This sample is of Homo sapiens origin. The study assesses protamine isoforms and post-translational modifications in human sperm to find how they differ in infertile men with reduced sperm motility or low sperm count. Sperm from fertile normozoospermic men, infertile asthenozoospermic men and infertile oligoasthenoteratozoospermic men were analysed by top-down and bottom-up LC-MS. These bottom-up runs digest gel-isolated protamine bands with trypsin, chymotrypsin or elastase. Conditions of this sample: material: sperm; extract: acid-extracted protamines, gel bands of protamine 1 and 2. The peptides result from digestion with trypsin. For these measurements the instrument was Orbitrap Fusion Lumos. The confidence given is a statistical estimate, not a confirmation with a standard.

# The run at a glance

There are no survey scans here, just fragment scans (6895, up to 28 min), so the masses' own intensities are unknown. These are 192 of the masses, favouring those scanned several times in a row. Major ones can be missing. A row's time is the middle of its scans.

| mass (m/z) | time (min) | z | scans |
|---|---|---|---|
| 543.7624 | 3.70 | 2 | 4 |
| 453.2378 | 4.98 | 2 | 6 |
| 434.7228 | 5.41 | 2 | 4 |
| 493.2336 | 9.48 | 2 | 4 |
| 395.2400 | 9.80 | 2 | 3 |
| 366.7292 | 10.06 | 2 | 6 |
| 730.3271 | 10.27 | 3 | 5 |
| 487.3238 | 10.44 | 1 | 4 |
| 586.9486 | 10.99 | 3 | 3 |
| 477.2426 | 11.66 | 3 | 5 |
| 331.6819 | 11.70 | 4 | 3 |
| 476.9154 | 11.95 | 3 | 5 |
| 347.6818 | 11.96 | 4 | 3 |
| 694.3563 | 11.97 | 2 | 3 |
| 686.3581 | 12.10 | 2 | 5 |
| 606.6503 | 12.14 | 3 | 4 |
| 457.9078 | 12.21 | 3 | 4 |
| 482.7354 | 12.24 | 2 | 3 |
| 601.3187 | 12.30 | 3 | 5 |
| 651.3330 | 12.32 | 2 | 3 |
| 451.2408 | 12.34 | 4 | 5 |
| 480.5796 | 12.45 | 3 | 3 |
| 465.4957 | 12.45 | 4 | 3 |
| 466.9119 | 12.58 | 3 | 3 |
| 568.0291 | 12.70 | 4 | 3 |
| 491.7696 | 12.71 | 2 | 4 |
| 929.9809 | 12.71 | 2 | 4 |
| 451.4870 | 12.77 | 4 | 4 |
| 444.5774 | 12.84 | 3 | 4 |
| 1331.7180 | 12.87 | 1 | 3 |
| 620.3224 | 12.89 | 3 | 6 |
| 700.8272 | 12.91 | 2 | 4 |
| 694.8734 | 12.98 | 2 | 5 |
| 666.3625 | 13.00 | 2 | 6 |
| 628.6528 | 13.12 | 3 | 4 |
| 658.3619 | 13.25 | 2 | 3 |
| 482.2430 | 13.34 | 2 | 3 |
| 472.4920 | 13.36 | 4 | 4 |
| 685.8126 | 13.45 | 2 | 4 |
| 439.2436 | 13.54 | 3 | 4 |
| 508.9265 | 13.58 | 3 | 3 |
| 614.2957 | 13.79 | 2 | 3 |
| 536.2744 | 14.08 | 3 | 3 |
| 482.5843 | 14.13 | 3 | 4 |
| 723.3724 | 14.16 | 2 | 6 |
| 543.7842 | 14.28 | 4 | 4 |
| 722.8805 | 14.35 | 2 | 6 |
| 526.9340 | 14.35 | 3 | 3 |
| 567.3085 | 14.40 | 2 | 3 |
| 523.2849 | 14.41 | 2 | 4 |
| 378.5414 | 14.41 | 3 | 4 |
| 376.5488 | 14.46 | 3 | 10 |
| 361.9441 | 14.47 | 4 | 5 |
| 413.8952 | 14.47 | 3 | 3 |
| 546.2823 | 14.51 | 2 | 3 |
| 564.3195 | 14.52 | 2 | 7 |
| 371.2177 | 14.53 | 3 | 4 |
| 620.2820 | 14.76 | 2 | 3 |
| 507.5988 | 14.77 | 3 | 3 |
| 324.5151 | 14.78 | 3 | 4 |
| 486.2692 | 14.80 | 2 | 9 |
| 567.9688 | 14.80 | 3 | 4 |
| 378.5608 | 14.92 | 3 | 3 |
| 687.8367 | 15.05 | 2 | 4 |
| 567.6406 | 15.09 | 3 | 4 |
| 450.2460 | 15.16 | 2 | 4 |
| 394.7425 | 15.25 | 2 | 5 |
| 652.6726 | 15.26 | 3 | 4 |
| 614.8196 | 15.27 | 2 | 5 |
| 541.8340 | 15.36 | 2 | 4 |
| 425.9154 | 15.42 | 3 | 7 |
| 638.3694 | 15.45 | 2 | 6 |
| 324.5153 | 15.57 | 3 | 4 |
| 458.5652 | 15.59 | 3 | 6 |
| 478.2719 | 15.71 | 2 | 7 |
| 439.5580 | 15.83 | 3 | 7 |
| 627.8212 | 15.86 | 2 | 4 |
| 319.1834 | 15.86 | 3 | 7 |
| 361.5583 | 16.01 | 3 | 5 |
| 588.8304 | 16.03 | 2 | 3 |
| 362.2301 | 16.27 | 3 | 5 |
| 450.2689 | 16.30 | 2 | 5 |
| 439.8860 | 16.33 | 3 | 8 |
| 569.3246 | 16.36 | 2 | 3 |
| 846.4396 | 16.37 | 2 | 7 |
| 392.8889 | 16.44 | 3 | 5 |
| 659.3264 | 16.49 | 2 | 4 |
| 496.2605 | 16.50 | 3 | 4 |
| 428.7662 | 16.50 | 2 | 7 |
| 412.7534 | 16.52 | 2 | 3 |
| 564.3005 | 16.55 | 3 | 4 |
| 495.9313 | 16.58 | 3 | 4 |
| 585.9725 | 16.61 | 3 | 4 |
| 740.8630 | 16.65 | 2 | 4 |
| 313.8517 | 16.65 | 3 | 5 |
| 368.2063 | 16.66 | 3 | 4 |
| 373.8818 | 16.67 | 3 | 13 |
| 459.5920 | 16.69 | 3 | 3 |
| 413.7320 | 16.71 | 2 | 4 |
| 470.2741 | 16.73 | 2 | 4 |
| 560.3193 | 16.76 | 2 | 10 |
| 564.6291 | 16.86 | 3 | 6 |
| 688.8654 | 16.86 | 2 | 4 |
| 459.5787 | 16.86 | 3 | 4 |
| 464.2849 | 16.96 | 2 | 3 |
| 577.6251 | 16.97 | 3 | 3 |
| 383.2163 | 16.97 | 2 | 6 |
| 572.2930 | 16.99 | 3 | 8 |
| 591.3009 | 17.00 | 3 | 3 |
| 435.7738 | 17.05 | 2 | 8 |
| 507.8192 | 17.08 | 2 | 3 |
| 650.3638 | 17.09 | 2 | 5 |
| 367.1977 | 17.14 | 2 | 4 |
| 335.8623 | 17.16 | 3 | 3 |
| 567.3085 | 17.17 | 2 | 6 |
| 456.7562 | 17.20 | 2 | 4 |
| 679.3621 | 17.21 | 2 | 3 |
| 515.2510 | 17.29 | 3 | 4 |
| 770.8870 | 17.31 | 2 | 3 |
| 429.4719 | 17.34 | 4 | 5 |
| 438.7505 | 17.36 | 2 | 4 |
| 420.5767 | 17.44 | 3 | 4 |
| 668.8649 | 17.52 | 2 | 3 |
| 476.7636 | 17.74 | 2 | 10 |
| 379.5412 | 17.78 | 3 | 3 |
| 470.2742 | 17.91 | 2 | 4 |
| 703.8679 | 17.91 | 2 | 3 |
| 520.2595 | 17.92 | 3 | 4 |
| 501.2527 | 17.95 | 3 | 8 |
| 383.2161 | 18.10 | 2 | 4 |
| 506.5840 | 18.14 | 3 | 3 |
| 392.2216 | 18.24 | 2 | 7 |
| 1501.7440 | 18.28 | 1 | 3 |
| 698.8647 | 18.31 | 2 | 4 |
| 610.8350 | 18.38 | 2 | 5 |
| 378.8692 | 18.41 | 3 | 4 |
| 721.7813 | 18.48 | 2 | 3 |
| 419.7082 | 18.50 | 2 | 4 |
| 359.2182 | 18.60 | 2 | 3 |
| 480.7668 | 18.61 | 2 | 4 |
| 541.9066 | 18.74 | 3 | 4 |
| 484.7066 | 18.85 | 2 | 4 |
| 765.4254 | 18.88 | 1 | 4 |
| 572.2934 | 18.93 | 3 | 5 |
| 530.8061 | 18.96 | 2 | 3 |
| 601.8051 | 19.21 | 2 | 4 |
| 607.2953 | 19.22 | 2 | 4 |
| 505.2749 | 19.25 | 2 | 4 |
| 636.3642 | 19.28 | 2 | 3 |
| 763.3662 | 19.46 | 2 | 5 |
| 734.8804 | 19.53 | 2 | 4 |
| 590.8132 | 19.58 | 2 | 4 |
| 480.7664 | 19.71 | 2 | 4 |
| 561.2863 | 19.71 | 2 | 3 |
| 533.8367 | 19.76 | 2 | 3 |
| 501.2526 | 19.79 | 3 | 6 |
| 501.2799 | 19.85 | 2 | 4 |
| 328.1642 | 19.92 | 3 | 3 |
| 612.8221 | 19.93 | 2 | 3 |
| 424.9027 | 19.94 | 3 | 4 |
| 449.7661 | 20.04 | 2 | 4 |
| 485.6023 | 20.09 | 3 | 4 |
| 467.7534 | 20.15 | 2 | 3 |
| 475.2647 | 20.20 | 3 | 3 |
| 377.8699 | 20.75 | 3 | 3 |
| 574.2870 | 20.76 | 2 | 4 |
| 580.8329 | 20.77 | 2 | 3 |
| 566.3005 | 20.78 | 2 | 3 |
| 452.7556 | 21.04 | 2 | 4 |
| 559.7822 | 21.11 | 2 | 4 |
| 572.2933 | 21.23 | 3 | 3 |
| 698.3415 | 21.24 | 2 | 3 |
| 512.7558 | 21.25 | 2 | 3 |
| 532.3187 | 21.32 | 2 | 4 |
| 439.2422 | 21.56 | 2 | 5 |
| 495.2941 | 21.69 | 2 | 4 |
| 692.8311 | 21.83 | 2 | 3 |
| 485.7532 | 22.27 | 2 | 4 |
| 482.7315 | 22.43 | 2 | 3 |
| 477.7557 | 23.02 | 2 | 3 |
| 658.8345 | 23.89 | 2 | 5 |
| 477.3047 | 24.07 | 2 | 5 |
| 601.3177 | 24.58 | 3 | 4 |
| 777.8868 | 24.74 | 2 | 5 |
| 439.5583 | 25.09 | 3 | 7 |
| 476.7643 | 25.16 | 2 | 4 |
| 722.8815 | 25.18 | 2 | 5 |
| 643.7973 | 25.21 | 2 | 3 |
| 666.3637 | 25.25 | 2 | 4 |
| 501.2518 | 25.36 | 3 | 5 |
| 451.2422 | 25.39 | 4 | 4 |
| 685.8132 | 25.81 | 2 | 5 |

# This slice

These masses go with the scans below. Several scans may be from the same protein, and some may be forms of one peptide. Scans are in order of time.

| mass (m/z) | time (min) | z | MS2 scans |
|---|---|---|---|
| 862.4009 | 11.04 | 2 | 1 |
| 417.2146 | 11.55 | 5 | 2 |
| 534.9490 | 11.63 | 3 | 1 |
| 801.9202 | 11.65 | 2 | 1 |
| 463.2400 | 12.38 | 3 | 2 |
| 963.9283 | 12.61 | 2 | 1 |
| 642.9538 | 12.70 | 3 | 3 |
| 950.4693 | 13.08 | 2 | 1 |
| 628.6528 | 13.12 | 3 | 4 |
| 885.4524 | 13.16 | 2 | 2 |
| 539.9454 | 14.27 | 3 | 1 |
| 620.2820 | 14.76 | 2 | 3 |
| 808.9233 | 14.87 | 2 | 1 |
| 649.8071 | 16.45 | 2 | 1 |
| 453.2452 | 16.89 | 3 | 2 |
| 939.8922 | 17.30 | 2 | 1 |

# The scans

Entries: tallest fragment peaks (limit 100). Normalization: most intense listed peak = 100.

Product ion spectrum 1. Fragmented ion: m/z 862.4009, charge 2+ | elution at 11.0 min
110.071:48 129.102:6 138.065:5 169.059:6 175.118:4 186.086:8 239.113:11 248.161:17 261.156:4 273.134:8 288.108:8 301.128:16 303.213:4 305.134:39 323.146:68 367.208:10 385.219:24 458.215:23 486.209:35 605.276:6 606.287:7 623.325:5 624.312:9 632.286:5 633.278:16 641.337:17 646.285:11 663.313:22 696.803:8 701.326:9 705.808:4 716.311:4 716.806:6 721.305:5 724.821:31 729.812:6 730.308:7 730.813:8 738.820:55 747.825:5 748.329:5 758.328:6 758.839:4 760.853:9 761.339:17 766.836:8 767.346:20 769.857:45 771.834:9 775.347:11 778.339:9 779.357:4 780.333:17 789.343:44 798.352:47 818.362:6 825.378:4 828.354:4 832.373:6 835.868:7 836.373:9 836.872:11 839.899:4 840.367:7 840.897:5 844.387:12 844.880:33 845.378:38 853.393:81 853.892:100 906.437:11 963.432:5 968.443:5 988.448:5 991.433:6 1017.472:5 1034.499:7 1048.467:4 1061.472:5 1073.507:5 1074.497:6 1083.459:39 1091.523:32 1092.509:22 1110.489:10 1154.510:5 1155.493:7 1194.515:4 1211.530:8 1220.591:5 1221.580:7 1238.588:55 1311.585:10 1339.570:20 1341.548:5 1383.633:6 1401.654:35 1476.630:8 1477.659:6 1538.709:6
Peak labels:
248.16: y_2 +TK
385.22: y_3 +H
641.34: y_5 +QQ
778.34: y_6 +D[+21.9819]
906.44: y_7 +K
1034.50: y_8 +Q
1091.52: y_9 +G
1238.59: y_10 +F
1401.65: y_11 +Y
701.33: y_11^2
1538.71: y_12 +H
769.86: y_12^2
186.09: b_2 +GQ
323.15: b_3 +H
486.21: b_4 +Y
633.28: b_5 +F
818.36: b_7 +GQ
1083.46: b_9 +KD[+21.9819]
1211.53: b_10 +Q
1339.57: b_11 +Q
1476.63: b_12 +H
738.82: b_12^2
789.34: b_13^2 +T
129.10: y_1-18
367.21: y_3-18
623.33: y_5-18
624.31: y_5-17
1017.47: y_8-17
1073.51: y_9-18
1074.50: y_9-17
1220.59: y_10-18
1383.63: y_11-18
760.85: y_12-18^2
761.34: y_12-17^2
825.38: y_13-17^2
169.06: b_2-17
305.13: b_3-18
729.81: b_12-18^2
730.31: b_12-17^2
780.33: b_13-18^2
458.22: a_4
1311.59: a_11
853.39: parent-18^2
853.89: parent-17^2
239.11: internal HT
273.13: internal HY-28
301.13: internal HY
110.07: imm(H)
730.81: b_12-17^2+i
Rank 1: GQHYFGQKDQQHTK + a sodium ion in place of a proton (+21.982 Da) (site open)
Confidence: probable, 90%
Source protein: Semenogelin-2 (SEMG2, Q02383)

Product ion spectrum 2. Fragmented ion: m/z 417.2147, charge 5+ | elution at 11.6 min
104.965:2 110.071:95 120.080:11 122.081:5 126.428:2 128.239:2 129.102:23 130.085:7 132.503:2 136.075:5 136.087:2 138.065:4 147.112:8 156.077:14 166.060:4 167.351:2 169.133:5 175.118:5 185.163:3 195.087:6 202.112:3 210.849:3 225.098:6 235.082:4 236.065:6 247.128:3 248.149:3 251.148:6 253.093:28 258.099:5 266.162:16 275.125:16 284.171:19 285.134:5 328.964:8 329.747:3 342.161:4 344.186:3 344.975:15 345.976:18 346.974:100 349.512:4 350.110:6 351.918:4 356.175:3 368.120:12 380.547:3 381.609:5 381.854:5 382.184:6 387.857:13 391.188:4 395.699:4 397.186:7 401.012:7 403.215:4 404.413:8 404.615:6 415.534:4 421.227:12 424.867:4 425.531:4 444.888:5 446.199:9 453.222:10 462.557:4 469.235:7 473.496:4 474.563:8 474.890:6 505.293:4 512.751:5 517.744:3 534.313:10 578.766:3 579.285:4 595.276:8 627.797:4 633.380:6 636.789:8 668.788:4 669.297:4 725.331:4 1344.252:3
Peak labels:
147.11: y_1 +K
284.17: y_2 +H
421.23: y_3 +H
534.31: y_4 +I
633.38: y_5 +V
344.19: y_8^3 +HM[+15.9949]I
253.09: b_2 +DH
368.12: b_3 +D
195.09: b_5^3 +KS
356.18: b_6^2 +K
595.28: b_10^2
397.19: b_10^3
668.79: b_11^2 +M[+15.9949]
446.20: b_11^3
725.33: b_12^2 +I
129.10: y_1-18
130.09: y_1-17
266.16: y_2-18
235.08: b_2-18
350.11: b_3-18
517.74: b_9-18^2
225.10: a_2
404.41: parent-64^5
110.07: imm(H)
120.08: imm(F)
404.62: parent-64^5+i
Rank 1: DHDKSKGHFHM[+15.9949]IVIHHK
Confidence: secure, 99%
Source protein: Semenogelin-2 (SEMG2, Q02383)

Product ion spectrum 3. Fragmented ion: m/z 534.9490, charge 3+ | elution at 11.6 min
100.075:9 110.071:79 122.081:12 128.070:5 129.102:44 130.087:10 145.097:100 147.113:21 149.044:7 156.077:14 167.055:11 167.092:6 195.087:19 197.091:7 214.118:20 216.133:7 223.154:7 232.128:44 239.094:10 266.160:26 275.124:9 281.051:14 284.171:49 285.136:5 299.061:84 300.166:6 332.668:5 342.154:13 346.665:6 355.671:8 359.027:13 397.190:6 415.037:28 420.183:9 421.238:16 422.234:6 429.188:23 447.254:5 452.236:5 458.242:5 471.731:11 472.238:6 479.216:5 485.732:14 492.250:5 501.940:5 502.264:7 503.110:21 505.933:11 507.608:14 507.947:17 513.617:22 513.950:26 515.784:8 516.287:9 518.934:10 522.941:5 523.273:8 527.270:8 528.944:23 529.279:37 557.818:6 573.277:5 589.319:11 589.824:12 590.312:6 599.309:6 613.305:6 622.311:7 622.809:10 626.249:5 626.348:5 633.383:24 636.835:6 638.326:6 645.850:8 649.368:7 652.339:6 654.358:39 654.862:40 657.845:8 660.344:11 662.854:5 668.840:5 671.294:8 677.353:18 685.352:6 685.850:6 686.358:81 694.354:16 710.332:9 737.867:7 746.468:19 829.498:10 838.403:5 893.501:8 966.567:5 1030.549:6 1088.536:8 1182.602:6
Peak labels: none
Rank 1: unidentified

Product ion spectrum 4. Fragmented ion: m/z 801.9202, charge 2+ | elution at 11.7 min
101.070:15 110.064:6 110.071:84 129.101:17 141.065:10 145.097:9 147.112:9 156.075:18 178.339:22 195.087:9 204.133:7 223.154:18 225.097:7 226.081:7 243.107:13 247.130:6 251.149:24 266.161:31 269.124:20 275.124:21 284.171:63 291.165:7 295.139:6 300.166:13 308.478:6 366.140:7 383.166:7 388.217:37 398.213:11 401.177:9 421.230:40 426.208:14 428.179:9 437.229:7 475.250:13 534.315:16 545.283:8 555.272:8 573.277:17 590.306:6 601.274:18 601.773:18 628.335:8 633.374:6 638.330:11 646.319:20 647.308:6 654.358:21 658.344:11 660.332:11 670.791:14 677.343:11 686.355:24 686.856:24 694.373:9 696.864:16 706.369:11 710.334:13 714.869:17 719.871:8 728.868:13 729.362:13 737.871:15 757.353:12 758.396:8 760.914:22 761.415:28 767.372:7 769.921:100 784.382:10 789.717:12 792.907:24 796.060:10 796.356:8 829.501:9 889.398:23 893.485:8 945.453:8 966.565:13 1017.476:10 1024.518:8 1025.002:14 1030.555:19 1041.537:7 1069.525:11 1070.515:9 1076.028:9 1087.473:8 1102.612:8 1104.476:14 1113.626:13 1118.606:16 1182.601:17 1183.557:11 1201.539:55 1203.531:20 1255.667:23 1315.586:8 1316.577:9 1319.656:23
Relative to scan 2, this peptide measures about 479.21 Da lighter. Shared peaks include that scan's y_1, y_2, y_3, y_4 and y_5.
Peak labels:
147.11: y_1 +K
284.17: y_2 +H
421.23: y_3 +H
534.32: y_4 +I
633.37: y_5 +V
893.49: y_7 +M[+15.9949]I
1030.56: y_8 +H
758.40: y_12^2
426.21: b_4
573.28: b_5 +F
710.33: b_6 +H
1069.53: b_9 +M[+15.9949]IV
1182.60: b_10 +I
1319.66: b_11 +H
660.33: b_11^2
728.87: b_12^2 +H
129.10: y_1-18
266.16: y_2-18
829.50: y_7-64
966.57: y_8-64
1113.63: y_9-64
555.27: b_5-18
1118.61: b_10-64
1255.67: b_11-64
719.87: b_12-18^2
398.21: a_4
545.28: a_5
769.92: parent-64^2
792.91: parent-18^2
110.07: imm(H)
Rank 1: SKGH[+15.9949]FHM[+15.9949]IVIHHK
Confidence: uncertain, 60%
Alternatives: anything else, uncertain, 40%
Source protein: Semenogelin-2 (SEMG2, Q02383), if the peptide is right

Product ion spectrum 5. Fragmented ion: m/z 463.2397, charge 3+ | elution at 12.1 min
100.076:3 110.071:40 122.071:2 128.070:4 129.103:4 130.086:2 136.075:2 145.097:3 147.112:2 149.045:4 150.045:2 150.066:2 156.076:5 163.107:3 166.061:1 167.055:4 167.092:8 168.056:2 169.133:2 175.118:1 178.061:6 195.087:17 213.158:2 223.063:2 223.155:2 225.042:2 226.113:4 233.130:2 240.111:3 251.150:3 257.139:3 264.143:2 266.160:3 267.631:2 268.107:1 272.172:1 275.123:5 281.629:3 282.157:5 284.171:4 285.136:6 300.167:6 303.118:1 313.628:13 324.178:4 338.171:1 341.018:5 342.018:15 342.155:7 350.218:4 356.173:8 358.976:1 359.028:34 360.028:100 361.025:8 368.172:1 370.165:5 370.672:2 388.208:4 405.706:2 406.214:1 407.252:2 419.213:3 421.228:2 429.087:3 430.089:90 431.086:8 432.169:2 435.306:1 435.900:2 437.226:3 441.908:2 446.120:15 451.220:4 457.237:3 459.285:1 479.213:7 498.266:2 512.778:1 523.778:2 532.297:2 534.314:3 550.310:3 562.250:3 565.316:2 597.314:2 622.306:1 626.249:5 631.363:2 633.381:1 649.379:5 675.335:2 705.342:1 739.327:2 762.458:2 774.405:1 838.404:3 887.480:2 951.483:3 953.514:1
Peak labels:
147.11: y_1 +K
284.17: y_2 +H
437.23: y_3 +H[+15.9949]
550.31: y_4 +I
649.38: y_5 +V
762.46: y_6 +I
523.78: y_8^2 +HM[+15.9949]
597.31: y_9^2 +F
195.09: b_2 +GH
342.16: b_3 +F
479.21: b_4 +H
240.11: b_4^2
626.25: b_5 +M[+15.9949]
313.63: b_5^2
739.33: b_6 +I
370.17: b_6^2
838.40: b_7 +V
951.48: b_8 +I
129.10: y_1-18
130.09: y_1-17
266.16: y_2-18
419.21: y_3-18
532.30: y_4-18
565.32: y_9-64^2
562.25: b_5-64
675.34: b_6-64
774.41: b_7-64
167.09: a_2
451.22: a_4
441.91: parent-64^3
457.24: parent-18^3
432.17: internal FHM[+15.9949]
110.07: imm(H)
Rank 1: GHFHM[+15.9949]IVIH[+15.9949]HK
Confidence: uncertain, 40%
Alternatives: GHFHM[+15.9949]IVIHH[+15.9949]K, outside chance, 30%; anything else, outside chance, 30%
Source protein: Semenogelin-2 (SEMG2, Q02383), if the peptide is right

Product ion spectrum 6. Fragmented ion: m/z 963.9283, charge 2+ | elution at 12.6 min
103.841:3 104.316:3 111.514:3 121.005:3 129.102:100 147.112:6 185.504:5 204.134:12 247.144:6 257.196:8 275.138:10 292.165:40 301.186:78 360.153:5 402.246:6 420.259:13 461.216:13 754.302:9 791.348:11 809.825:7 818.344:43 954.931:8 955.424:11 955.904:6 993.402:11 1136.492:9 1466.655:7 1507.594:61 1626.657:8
Peak labels:
147.11: y_1 +K
204.13: y_2 +G
301.19: y_3 +P
461.22: y_4 +C[+57.0215]
791.35: y_6 +W[+15.9949]Q
993.40: y_8 +SD
1507.59: y_12
754.30: y_12^2
818.34: y_13^2 +K
292.17: b_2 +YK
420.26: b_3 +K
1136.49: b_9
1466.66: b_11 +W[+15.9949]Q
1626.66: b_12 +C[+57.0215]
129.10: y_1-18
809.83: y_13-17^2
275.14: b_2-17
402.25: b_3-18
954.93: parent-18^2
955.42: parent-17^2
257.20: internal KK
Rank 1: YKKPEC[+57.0215]QSDW[+15.9949]QC[+57.0215]PGK
Confidence: favoured, 75%
Alternatives: anything else, outside chance, 25%
Source protein: Antileukoproteinase (SLPI, P03973), if the peptide is right

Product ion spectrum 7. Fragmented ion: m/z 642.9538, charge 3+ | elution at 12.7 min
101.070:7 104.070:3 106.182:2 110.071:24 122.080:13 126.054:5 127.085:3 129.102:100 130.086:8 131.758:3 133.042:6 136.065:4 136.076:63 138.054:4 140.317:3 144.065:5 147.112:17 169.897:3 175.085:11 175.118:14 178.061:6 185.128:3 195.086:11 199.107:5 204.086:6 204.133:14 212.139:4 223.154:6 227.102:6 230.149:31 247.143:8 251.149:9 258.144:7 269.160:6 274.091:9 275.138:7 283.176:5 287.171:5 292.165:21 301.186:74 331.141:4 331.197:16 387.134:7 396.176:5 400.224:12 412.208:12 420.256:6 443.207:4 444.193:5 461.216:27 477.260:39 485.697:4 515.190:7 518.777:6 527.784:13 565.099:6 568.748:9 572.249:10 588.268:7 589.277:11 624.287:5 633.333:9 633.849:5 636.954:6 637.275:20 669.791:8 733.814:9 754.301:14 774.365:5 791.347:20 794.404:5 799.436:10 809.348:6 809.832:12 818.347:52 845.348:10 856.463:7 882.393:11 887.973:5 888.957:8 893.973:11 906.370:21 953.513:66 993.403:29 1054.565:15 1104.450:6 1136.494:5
Peak labels:
147.11: y_1 +K
204.13: y_2 +G
301.19: y_3 +P
461.22: y_4 +C[+57.0215]
589.28: y_5 +Q
791.35: y_6 +W[+15.9949]
396.18: y_6^2
906.37: y_7 +D
993.40: y_8 +S
754.30: y_12^2
818.35: y_13^2 +K
882.39: y_14^2 +K
292.17: b_2 +YK
420.26: b_3 +K
1136.49: b_9
568.75: b_9^2
669.79: b_10^2 +W[+15.9949]
733.81: b_11^2 +Q
129.10: y_1-18
130.09: y_1-17
283.18: y_3-18
443.21: y_4-18
444.19: y_4-17
572.25: y_5-17
1104.45: y_9-17
809.35: y_13-18^2
809.83: y_13-17^2
275.14: b_2-17
636.95: parent-18^3
637.28: parent-17^3
199.11: internal PE-28
227.10: internal PE
331.14: internal W[+15.9949]Q
387.13: internal PEC[+57.0215]
515.19: internal PEC[+57.0215]Q
101.07: imm(Q)
133.04: imm(C(cam))
136.08: imm(Y)
Rank 1: YKKPEC[+57.0215]QSDW[+15.9949]QC[+57.0215]PGK
Confidence: probable, 90%
Source protein: Antileukoproteinase (SLPI, P03973)

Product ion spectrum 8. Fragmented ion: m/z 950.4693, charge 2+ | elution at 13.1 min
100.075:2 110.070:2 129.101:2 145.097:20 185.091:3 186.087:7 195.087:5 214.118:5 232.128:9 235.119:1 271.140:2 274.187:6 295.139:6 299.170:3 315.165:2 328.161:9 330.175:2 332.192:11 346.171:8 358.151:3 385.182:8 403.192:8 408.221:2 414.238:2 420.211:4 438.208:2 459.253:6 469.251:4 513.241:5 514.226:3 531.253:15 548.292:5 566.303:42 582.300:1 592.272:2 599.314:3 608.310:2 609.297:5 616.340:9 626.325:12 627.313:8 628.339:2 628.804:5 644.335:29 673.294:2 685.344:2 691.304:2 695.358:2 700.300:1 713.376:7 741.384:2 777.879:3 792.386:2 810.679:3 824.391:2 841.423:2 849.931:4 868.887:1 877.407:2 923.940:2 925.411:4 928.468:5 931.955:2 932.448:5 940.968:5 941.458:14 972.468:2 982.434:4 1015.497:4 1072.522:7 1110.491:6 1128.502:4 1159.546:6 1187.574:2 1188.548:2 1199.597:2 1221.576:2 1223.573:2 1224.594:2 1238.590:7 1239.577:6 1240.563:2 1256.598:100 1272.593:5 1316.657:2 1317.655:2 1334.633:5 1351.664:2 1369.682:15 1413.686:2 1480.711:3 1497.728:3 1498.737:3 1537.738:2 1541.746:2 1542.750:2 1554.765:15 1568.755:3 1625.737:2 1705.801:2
Peak labels: none
Rank 1: unidentified

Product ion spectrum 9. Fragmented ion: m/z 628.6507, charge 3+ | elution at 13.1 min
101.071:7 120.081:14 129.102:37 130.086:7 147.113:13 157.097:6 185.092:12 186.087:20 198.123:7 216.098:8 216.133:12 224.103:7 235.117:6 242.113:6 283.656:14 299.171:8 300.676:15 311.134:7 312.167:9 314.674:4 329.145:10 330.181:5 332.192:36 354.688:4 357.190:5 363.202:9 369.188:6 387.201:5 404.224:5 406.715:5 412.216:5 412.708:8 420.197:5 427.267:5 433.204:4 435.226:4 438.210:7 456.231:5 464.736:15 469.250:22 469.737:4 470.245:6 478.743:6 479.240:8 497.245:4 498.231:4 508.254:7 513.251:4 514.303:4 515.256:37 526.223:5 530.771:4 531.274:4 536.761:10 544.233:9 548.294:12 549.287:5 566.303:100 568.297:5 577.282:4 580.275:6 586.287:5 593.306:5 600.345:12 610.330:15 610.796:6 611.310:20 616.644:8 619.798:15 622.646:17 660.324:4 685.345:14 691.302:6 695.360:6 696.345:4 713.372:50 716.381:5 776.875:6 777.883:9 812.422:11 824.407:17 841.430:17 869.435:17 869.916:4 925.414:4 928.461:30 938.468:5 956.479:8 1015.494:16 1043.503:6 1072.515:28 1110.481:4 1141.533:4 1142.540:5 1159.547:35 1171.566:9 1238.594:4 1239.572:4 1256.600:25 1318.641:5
Peak labels:
147.11: y_1 +K
332.19: y_3 +GQ
469.25: y_4 +H
566.30: y_5 +P
283.66: y_5^2
713.37: y_6 +F
357.19: y_6^2
841.43: y_7 +Q
928.46: y_8 +S
464.74: y_8^2
1015.49: y_9 +S
508.25: y_9^2
1072.52: y_10 +G
536.76: y_10^2
1159.55: y_11 +S
580.28: y_11^2
1256.60: y_12 +P
685.35: y_13^2 +L
777.88: y_15^2 +GQ
387.20: b_5
515.26: b_6 +Q
314.67: b_7^2 +L
363.20: b_8^2 +P
812.42: b_9 +S
406.72: b_9^2
435.23: b_10^2 +G
956.48: b_11 +S
478.74: b_11^2
1043.50: b_12 +S
1171.57: b_13 +Q
586.29: b_13^2
1318.64: b_14 +F
776.88: b_16^2 +PH
129.10: y_1-18
130.09: y_1-17
696.35: y_6-17
824.41: y_7-17
412.71: y_7-17^2
1141.53: y_11-18
1238.59: y_12-18
1239.57: y_12-17
619.80: y_12-18^2
312.17: b_4-18
369.19: b_5-18
497.25: b_6-18
498.23: b_6-17
610.33: b_7-18
611.31: b_7-17
354.69: b_8-17^2
938.47: b_11-18
469.74: b_11-18^2
513.25: b_12-18^2
577.28: b_13-18^2
622.65: parent-18^3
157.10: internal PS-28
185.09: internal PS
186.09: internal GQ
198.12: internal SK-18
216.10: internal SQ
216.13: internal SK
224.10: internal PSG-18
235.12: internal PH
242.11: internal PSG
299.17: internal GQL
329.15: internal PSGS
420.20: internal PHGQ
427.27: internal KGQL
544.23: internal PSGSSQ
101.07: imm(Q)
120.08: imm(F)
1142.54: y_11-18+i
Rank 1: GGSKGQLPSGSSQFPHGQK
Confidence: secure, 99%
Source protein: Semenogelin-2 (SEMG2, Q02383)

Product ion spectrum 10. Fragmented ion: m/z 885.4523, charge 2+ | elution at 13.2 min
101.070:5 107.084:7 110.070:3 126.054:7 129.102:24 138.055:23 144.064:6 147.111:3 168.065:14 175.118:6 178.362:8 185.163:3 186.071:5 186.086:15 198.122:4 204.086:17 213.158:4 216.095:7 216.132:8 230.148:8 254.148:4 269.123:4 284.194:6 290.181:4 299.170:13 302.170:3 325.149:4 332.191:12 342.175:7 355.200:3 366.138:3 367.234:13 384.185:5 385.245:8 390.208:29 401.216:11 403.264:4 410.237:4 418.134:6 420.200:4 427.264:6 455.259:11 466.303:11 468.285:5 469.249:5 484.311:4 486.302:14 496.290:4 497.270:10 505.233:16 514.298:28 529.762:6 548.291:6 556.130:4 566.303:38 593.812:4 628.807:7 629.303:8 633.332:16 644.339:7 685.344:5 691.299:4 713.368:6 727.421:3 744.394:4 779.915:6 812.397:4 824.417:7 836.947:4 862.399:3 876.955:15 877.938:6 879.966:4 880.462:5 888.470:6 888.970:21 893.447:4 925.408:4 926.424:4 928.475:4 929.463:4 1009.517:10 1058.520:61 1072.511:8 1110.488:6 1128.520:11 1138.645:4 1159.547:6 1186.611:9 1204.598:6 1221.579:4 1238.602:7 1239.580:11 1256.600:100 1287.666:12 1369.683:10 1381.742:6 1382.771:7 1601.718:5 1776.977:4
Against scan 9, this peptide measures about 114.04 Da lighter. Recurring here: scan 9's y_4, y_5, y_6, y_8, y_10, y_11, y_12 and y_13^2. Shifted by that mass: scan 9's b_6 to 401.22 (b_4 here), b_12 to 929.46 (b_10 here), b_14 to 1204.60 (b_12 here).
Peak labels:
147.11: y_1 +K
332.19: y_3 +GQ
469.25: y_4 +H
566.30: y_5 +P
713.37: y_6 +F
928.48: y_8 +SQ
1072.51: y_10 +GS
1159.55: y_11 +S
1256.60: y_12 +P
628.81: y_12^2
1369.68: y_13 +L
685.34: y_13^2
216.13: b_2 +SK
401.22: b_4 +GQ
514.30: b_5 +L
929.46: b_10
1204.60: b_12 +QF
812.40: b_16^2
129.10: y_1-18
1238.60: y_12-18
1239.58: y_12-17
198.12: b_2-18
384.19: b_4-17
496.29: b_5-18
497.27: b_5-17
824.42: b_9-18
486.30: a_5
299.17: internal GQL
420.20: internal PHGQ
427.26: internal KGQL
101.07: imm(Q)
110.07: imm(H)
629.30: y_12^2+i
Rank 1: SKGQLPSGSSQFPHGQK
Confidence: secure, 99%
Source protein: Semenogelin-2 (SEMG2, Q02383)

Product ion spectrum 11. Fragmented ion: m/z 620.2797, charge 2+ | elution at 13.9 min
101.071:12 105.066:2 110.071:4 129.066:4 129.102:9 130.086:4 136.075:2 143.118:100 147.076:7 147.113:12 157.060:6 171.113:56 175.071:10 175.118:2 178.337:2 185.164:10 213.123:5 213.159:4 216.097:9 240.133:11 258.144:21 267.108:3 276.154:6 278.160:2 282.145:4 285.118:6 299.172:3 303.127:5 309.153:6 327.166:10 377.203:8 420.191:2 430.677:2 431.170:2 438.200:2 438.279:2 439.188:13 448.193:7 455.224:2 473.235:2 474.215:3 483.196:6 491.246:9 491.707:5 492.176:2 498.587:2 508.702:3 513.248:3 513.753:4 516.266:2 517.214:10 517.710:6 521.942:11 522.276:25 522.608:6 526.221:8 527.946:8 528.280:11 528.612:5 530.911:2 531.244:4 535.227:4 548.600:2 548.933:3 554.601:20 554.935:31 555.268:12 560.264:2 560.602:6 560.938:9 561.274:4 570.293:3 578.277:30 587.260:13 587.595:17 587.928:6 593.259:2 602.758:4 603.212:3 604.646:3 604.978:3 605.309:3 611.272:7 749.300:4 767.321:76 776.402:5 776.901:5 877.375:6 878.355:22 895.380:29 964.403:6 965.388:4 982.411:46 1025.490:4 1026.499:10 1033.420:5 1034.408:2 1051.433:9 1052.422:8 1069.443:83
Peak labels:
147.11: y_1 +K
895.38: y_9
448.19: y_9^2
982.41: y_10 +S
491.71: y_10^2
1069.44: y_11 +S
535.23: y_11^2
171.11: b_2 +GI
258.14: b_3 +S
129.10: y_1-18
130.09: y_1-17
877.38: y_9-18
878.36: y_9-17
439.19: y_9-18^2
964.40: y_10-18
965.39: y_10-17
483.20: y_10-17^2
1051.43: y_11-18
1052.42: y_11-17
526.22: y_11-18^2
240.13: b_3-18
327.17: b_4-18
143.12: a_2
611.27: parent-18^2
147.08: internal SS-28
157.06: internal SS-18
175.07: internal SS
Rank 1: GISSDGTAN[+0.9840]MTGK
Confidence: uncertain, 50%
Alternatives: anything else, uncertain, 50%
Source protein: Protein FAM200A (FAM200A, Q8TCP9), if the peptide is right

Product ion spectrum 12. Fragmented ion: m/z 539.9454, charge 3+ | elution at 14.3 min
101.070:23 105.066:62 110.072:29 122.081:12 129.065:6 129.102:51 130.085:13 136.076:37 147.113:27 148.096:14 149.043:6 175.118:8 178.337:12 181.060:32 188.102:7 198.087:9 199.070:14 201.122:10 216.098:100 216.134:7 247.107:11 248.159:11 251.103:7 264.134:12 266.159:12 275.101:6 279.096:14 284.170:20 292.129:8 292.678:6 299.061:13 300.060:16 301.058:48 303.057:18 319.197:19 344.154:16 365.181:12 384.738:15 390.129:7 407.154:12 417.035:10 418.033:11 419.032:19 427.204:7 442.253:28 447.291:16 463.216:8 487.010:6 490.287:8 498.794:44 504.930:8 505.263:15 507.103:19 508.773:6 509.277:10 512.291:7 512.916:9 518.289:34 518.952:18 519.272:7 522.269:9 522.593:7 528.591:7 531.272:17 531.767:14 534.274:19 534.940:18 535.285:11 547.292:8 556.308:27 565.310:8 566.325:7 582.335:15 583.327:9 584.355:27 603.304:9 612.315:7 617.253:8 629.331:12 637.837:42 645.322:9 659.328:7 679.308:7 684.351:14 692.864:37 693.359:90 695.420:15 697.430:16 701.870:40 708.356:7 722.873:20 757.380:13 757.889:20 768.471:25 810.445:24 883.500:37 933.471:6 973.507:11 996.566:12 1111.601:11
Peak labels:
147.11: y_1 +K
248.16: y_2 +T
319.20: y_3 +A
447.29: y_4 +K
584.36: y_5 +H
292.68: y_5^2
697.43: y_6 +L
768.47: y_7 +A
384.74: y_7^2
883.50: y_8 +N[+0.9840]
442.25: y_8^2
996.57: y_9 +L
498.79: y_9^2
1111.60: y_10 +D
556.31: y_10^2
637.84: y_11^2 +Y
701.87: y_12^2 +Q
216.10: b_2 +SQ
344.15: b_3 +Q
129.10: y_1-18
130.09: y_1-17
284.17: y_5-17^2
490.29: y_9-17^2
629.33: y_11-17^2
692.86: y_12-18^2
693.36: y_12-17^2
757.38: y_13-17^2
198.09: b_2-18
199.07: b_2-17
188.10: a_2
534.27: parent-17^3
251.10: internal YD-28
264.13: internal QY-28
266.16: internal HK
279.10: internal YD
292.13: internal QY
407.15: internal QYD
101.07: imm(Q)
110.07: imm(H)
136.08: imm(Y)
Rank 1: SQQYDLN[+0.9840]ALHKATK
Confidence: secure, 99%
Source protein: Semenogelin-2 (SEMG2, Q02383)

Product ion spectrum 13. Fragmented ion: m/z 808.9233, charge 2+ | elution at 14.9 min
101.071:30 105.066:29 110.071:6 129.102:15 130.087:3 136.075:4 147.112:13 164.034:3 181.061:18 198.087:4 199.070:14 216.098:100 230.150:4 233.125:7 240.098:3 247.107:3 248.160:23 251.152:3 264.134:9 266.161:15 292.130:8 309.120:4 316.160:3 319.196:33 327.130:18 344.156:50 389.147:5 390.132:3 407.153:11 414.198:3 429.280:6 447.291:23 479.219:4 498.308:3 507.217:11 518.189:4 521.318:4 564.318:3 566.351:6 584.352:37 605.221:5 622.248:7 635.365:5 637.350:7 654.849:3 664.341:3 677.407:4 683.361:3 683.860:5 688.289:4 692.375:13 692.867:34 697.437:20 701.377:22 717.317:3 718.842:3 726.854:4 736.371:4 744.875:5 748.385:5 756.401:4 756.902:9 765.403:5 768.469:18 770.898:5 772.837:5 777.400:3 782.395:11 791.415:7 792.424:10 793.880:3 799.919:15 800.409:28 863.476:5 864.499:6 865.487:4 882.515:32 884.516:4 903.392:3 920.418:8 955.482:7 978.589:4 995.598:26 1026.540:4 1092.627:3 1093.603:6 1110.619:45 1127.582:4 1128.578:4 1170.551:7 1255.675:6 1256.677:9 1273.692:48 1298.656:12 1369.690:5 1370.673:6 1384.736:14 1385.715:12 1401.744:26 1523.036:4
Against scan 12, this peptide measures about 0.98 Da lighter. Recurring here: scan 12's b_3, y_1, y_2, y_3, y_4, y_5, y_6 and y_7. Moved by the same mass, divided by the ion's charge: that scan's y_8 to 882.52, y_9 to 995.60, y_9^2 to 498.31, y_10 to 1110.62, y_11^2 to 637.35.
Peak labels:
147.11: y_1 +K
248.16: y_2 +T
319.20: y_3 +A
447.29: y_4 +K
584.35: y_5 +H
697.44: y_6 +L
768.47: y_7 +A
882.52: y_8 +N
995.60: y_9 +L
498.31: y_9^2
1110.62: y_10 +D
1273.69: y_11 +Y
637.35: y_11^2
1401.74: y_12 +Q
701.38: y_12^2
765.40: y_13^2 +Q
216.10: b_2 +SQ
344.16: b_3 +Q
507.22: b_4 +Y
622.25: b_5 +D
920.42: b_8 +LNA
1170.55: b_10 +LH
1298.66: b_11 +K
1369.69: b_12 +A
129.10: y_1-18
130.09: y_1-17
230.15: y_2-18
429.28: y_4-18
566.35: y_5-18
864.50: y_8-18
865.49: y_8-17
978.59: y_9-17
1092.63: y_10-18
1093.60: y_10-17
1255.68: y_11-18
1256.68: y_11-17
1384.74: y_12-17
692.38: y_12-18^2
692.87: y_12-17^2
756.40: y_13-18^2
756.90: y_13-17^2
198.09: b_2-18
199.07: b_2-17
327.13: b_3-17
605.22: b_5-17
717.32: b_6-18
903.39: b_8-17
726.85: b_13-18^2
316.16: a_3
799.92: parent-18^2
800.41: parent-17^2
251.15: internal LH
264.13: internal QY-28
266.16: internal HK
292.13: internal QY
407.15: internal QYD
414.20: internal DLNA
101.07: imm(Q)
110.07: imm(H)
136.08: imm(Y)
Rank 1: SQQYDLNALHKATK
Confidence: secure, 99%
Source protein: Semenogelin-2 (SEMG2, Q02383)

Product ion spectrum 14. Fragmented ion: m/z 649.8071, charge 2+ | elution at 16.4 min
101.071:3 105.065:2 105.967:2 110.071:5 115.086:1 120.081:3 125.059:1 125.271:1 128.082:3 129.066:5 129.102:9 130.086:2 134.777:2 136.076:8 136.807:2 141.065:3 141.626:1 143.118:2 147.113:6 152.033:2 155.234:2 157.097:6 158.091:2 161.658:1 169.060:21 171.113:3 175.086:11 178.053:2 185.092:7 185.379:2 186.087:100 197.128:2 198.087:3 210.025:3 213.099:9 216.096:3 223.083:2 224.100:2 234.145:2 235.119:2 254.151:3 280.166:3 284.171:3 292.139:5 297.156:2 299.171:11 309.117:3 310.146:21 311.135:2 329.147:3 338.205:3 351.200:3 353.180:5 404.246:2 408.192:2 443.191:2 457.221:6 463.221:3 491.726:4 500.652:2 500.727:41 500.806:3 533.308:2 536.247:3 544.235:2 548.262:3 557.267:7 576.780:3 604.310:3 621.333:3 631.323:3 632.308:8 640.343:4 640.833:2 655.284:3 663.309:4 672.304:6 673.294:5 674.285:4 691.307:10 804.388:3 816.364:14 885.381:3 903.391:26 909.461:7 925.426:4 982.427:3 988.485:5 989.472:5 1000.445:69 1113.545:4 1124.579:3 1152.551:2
Peak labels:
213.10: y_2 +HG
310.15: y_3 +P
457.22: y_4 +F
672.30: y_6 +SQ
816.36: y_8 +GS
903.39: y_9 +S
1000.45: y_10 +P
500.73: y_10^2
1113.55: y_11 +L
557.27: y_11^2
186.09: b_2 +GQ
299.17: b_3 +L
989.47: b_10
292.14: y_3-18
655.28: y_6-17
885.38: y_9-18
443.19: y_9-18^2
982.43: y_10-18
491.73: y_10-18^2
548.26: y_11-18^2
169.06: b_2-17
158.09: a_2
157.10: internal PS-28
185.09: internal PS
198.09: internal SQ-18
216.10: internal SQ
235.12: internal PH
329.15: internal PSGS
544.24: internal PSGSSQ
101.07: imm(Q)
110.07: imm(H)
120.08: imm(F)
Rank 1: GQLPSGSSQFPHG
Confidence: secure, 99%
Source protein: Semenogelin-2 (SEMG2, Q02383)

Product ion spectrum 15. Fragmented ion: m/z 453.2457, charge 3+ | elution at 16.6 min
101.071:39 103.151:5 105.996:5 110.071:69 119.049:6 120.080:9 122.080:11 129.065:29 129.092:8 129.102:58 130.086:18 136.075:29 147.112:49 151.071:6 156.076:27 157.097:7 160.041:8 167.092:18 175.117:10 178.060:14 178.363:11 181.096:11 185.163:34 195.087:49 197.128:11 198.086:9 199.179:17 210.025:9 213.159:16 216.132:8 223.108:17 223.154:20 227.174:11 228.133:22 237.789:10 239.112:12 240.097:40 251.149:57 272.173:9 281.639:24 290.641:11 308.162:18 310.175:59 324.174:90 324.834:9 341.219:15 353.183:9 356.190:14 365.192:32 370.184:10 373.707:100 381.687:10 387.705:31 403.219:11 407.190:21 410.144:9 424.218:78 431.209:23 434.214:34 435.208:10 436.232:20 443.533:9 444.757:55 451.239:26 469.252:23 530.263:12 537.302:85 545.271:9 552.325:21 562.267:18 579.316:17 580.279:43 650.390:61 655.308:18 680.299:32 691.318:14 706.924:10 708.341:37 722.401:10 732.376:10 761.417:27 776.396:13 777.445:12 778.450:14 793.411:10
Peak labels:
147.11: y_1 +K
310.18: y_2 +Y
424.22: y_3 +N
537.30: y_4 +L
650.39: y_5 +L
778.45: y_6 +Q
251.15: b_2 +HL
365.19: b_4 +GG
580.28: b_6 +SQ
290.64: b_6^2
708.34: b_7 +Q
129.10: y_1-18
130.09: y_1-17
407.19: y_3-17
761.42: y_6-17
434.21: b_5-18
562.27: b_6-18
281.64: b_6-18^2
691.32: b_7-17
223.15: a_2
228.13: internal LGG
341.22: internal LLN
101.07: imm(Q)
110.07: imm(H)
136.08: imm(Y)
Rank 1: HLGGSQQLLNYK
Confidence: secure, 99%
Source protein: Semenogelin-2 (SEMG2, Q02383)

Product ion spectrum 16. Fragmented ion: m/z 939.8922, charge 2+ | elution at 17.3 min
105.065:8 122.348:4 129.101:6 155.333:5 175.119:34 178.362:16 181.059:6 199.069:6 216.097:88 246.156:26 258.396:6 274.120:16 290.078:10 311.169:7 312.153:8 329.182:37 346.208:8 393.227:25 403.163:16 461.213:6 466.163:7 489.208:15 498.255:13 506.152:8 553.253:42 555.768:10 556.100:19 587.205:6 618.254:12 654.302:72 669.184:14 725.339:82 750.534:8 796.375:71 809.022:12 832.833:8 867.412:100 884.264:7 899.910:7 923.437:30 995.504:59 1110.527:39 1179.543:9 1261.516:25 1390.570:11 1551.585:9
Peak labels:
175.12: y_1 +R
246.16: y_2 +A
393.23: y_3 +F
553.25: y_4 +C[+57.0215]
654.30: y_5 +T
725.34: y_6 +A
796.38: y_7 +A
867.41: y_8 +A
995.50: y_9 +K
498.26: y_9^2
1110.53: y_10 +D
555.77: y_10^2
1261.52: y_11 +C[+47.9847]
1390.57: y_12 +E
216.10: b_2 +SQ
329.18: b_3 +L
489.21: b_4 +C[+57.0215]
618.25: b_5 +E
884.26: b_7 +C[+47.9847]D
199.07: b_2-17
311.17: b_3-18
312.15: b_3-17
274.12: internal LC[+57.0215]
290.08: internal C[+57.0215]E
403.16: internal LC[+57.0215]E
466.16: internal C[+47.9847]DKA
556.10: internal C[+57.0215]EC[+47.9847]D
Rank 1: SQLC[+57.0215]EC[+47.9847]DKAAATC[+57.0215]FAR
Confidence: probable, 90%
Source protein: Phospholipase A2, membrane associated (PLA2G2A, P14555)

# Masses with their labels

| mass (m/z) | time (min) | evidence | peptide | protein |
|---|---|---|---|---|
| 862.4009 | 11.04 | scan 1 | GQHYFGQKDQQHTK with a sodium ion in place of a proton (+21.982 Da) (unlocalised) | SEMG2 |
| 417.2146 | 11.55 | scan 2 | DHDKSKGHFHM[+15.9949]IVIHHK | SEMG2 |
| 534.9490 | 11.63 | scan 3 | unlabelled | - |
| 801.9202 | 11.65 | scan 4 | SKGH[+15.9949]FHM[+15.9949]IVIHHK (uncertain) | SEMG2, if the peptide is right |
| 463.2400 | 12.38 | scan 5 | GHFHM[+15.9949]IVIH[+15.9949]HK (only a guess) | SEMG2, if the peptide is right |
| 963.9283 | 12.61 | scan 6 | YKKPEC[+57.0215]QSDW[+15.9949]QC[+57.0215]PGK (uncertain) | SLPI, if the peptide is right |
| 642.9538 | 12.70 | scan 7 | YKKPEC[+57.0215]QSDW[+15.9949]QC[+57.0215]PGK | SLPI |
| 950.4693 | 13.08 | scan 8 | unlabelled | - |
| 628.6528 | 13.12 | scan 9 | GGSKGQLPSGSSQFPHGQK | SEMG2 |
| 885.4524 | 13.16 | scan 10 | SKGQLPSGSSQFPHGQK | SEMG2 |
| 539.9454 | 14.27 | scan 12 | SQQYDLN[+0.9840]ALHKATK | SEMG2 |
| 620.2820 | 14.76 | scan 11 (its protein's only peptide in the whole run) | GISSDGTAN[+0.9840]MTGK (only a guess) | FAM200A, if the peptide is right (rests on one peptide) |
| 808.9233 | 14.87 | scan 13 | SQQYDLNALHKATK | SEMG2 |
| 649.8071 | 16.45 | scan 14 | GQLPSGSSQFPHG | SEMG2 |
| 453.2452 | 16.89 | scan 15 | HLGGSQQLLNYK | SEMG2 |
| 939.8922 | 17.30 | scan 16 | SQLC[+57.0215]EC[+47.9847]DKAAATC[+57.0215]FAR | PLA2G2A |

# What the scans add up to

- Scans 1, 2, 9, 10, 12, 13, 14 and 15: 7 peptides of Semenogelin-2 (SEMG2, Q02383). These scans cover residues 26-58, 82-95, 99-110 and 115-131 of its 582 residues. Scans 4 and 5 may belong here too.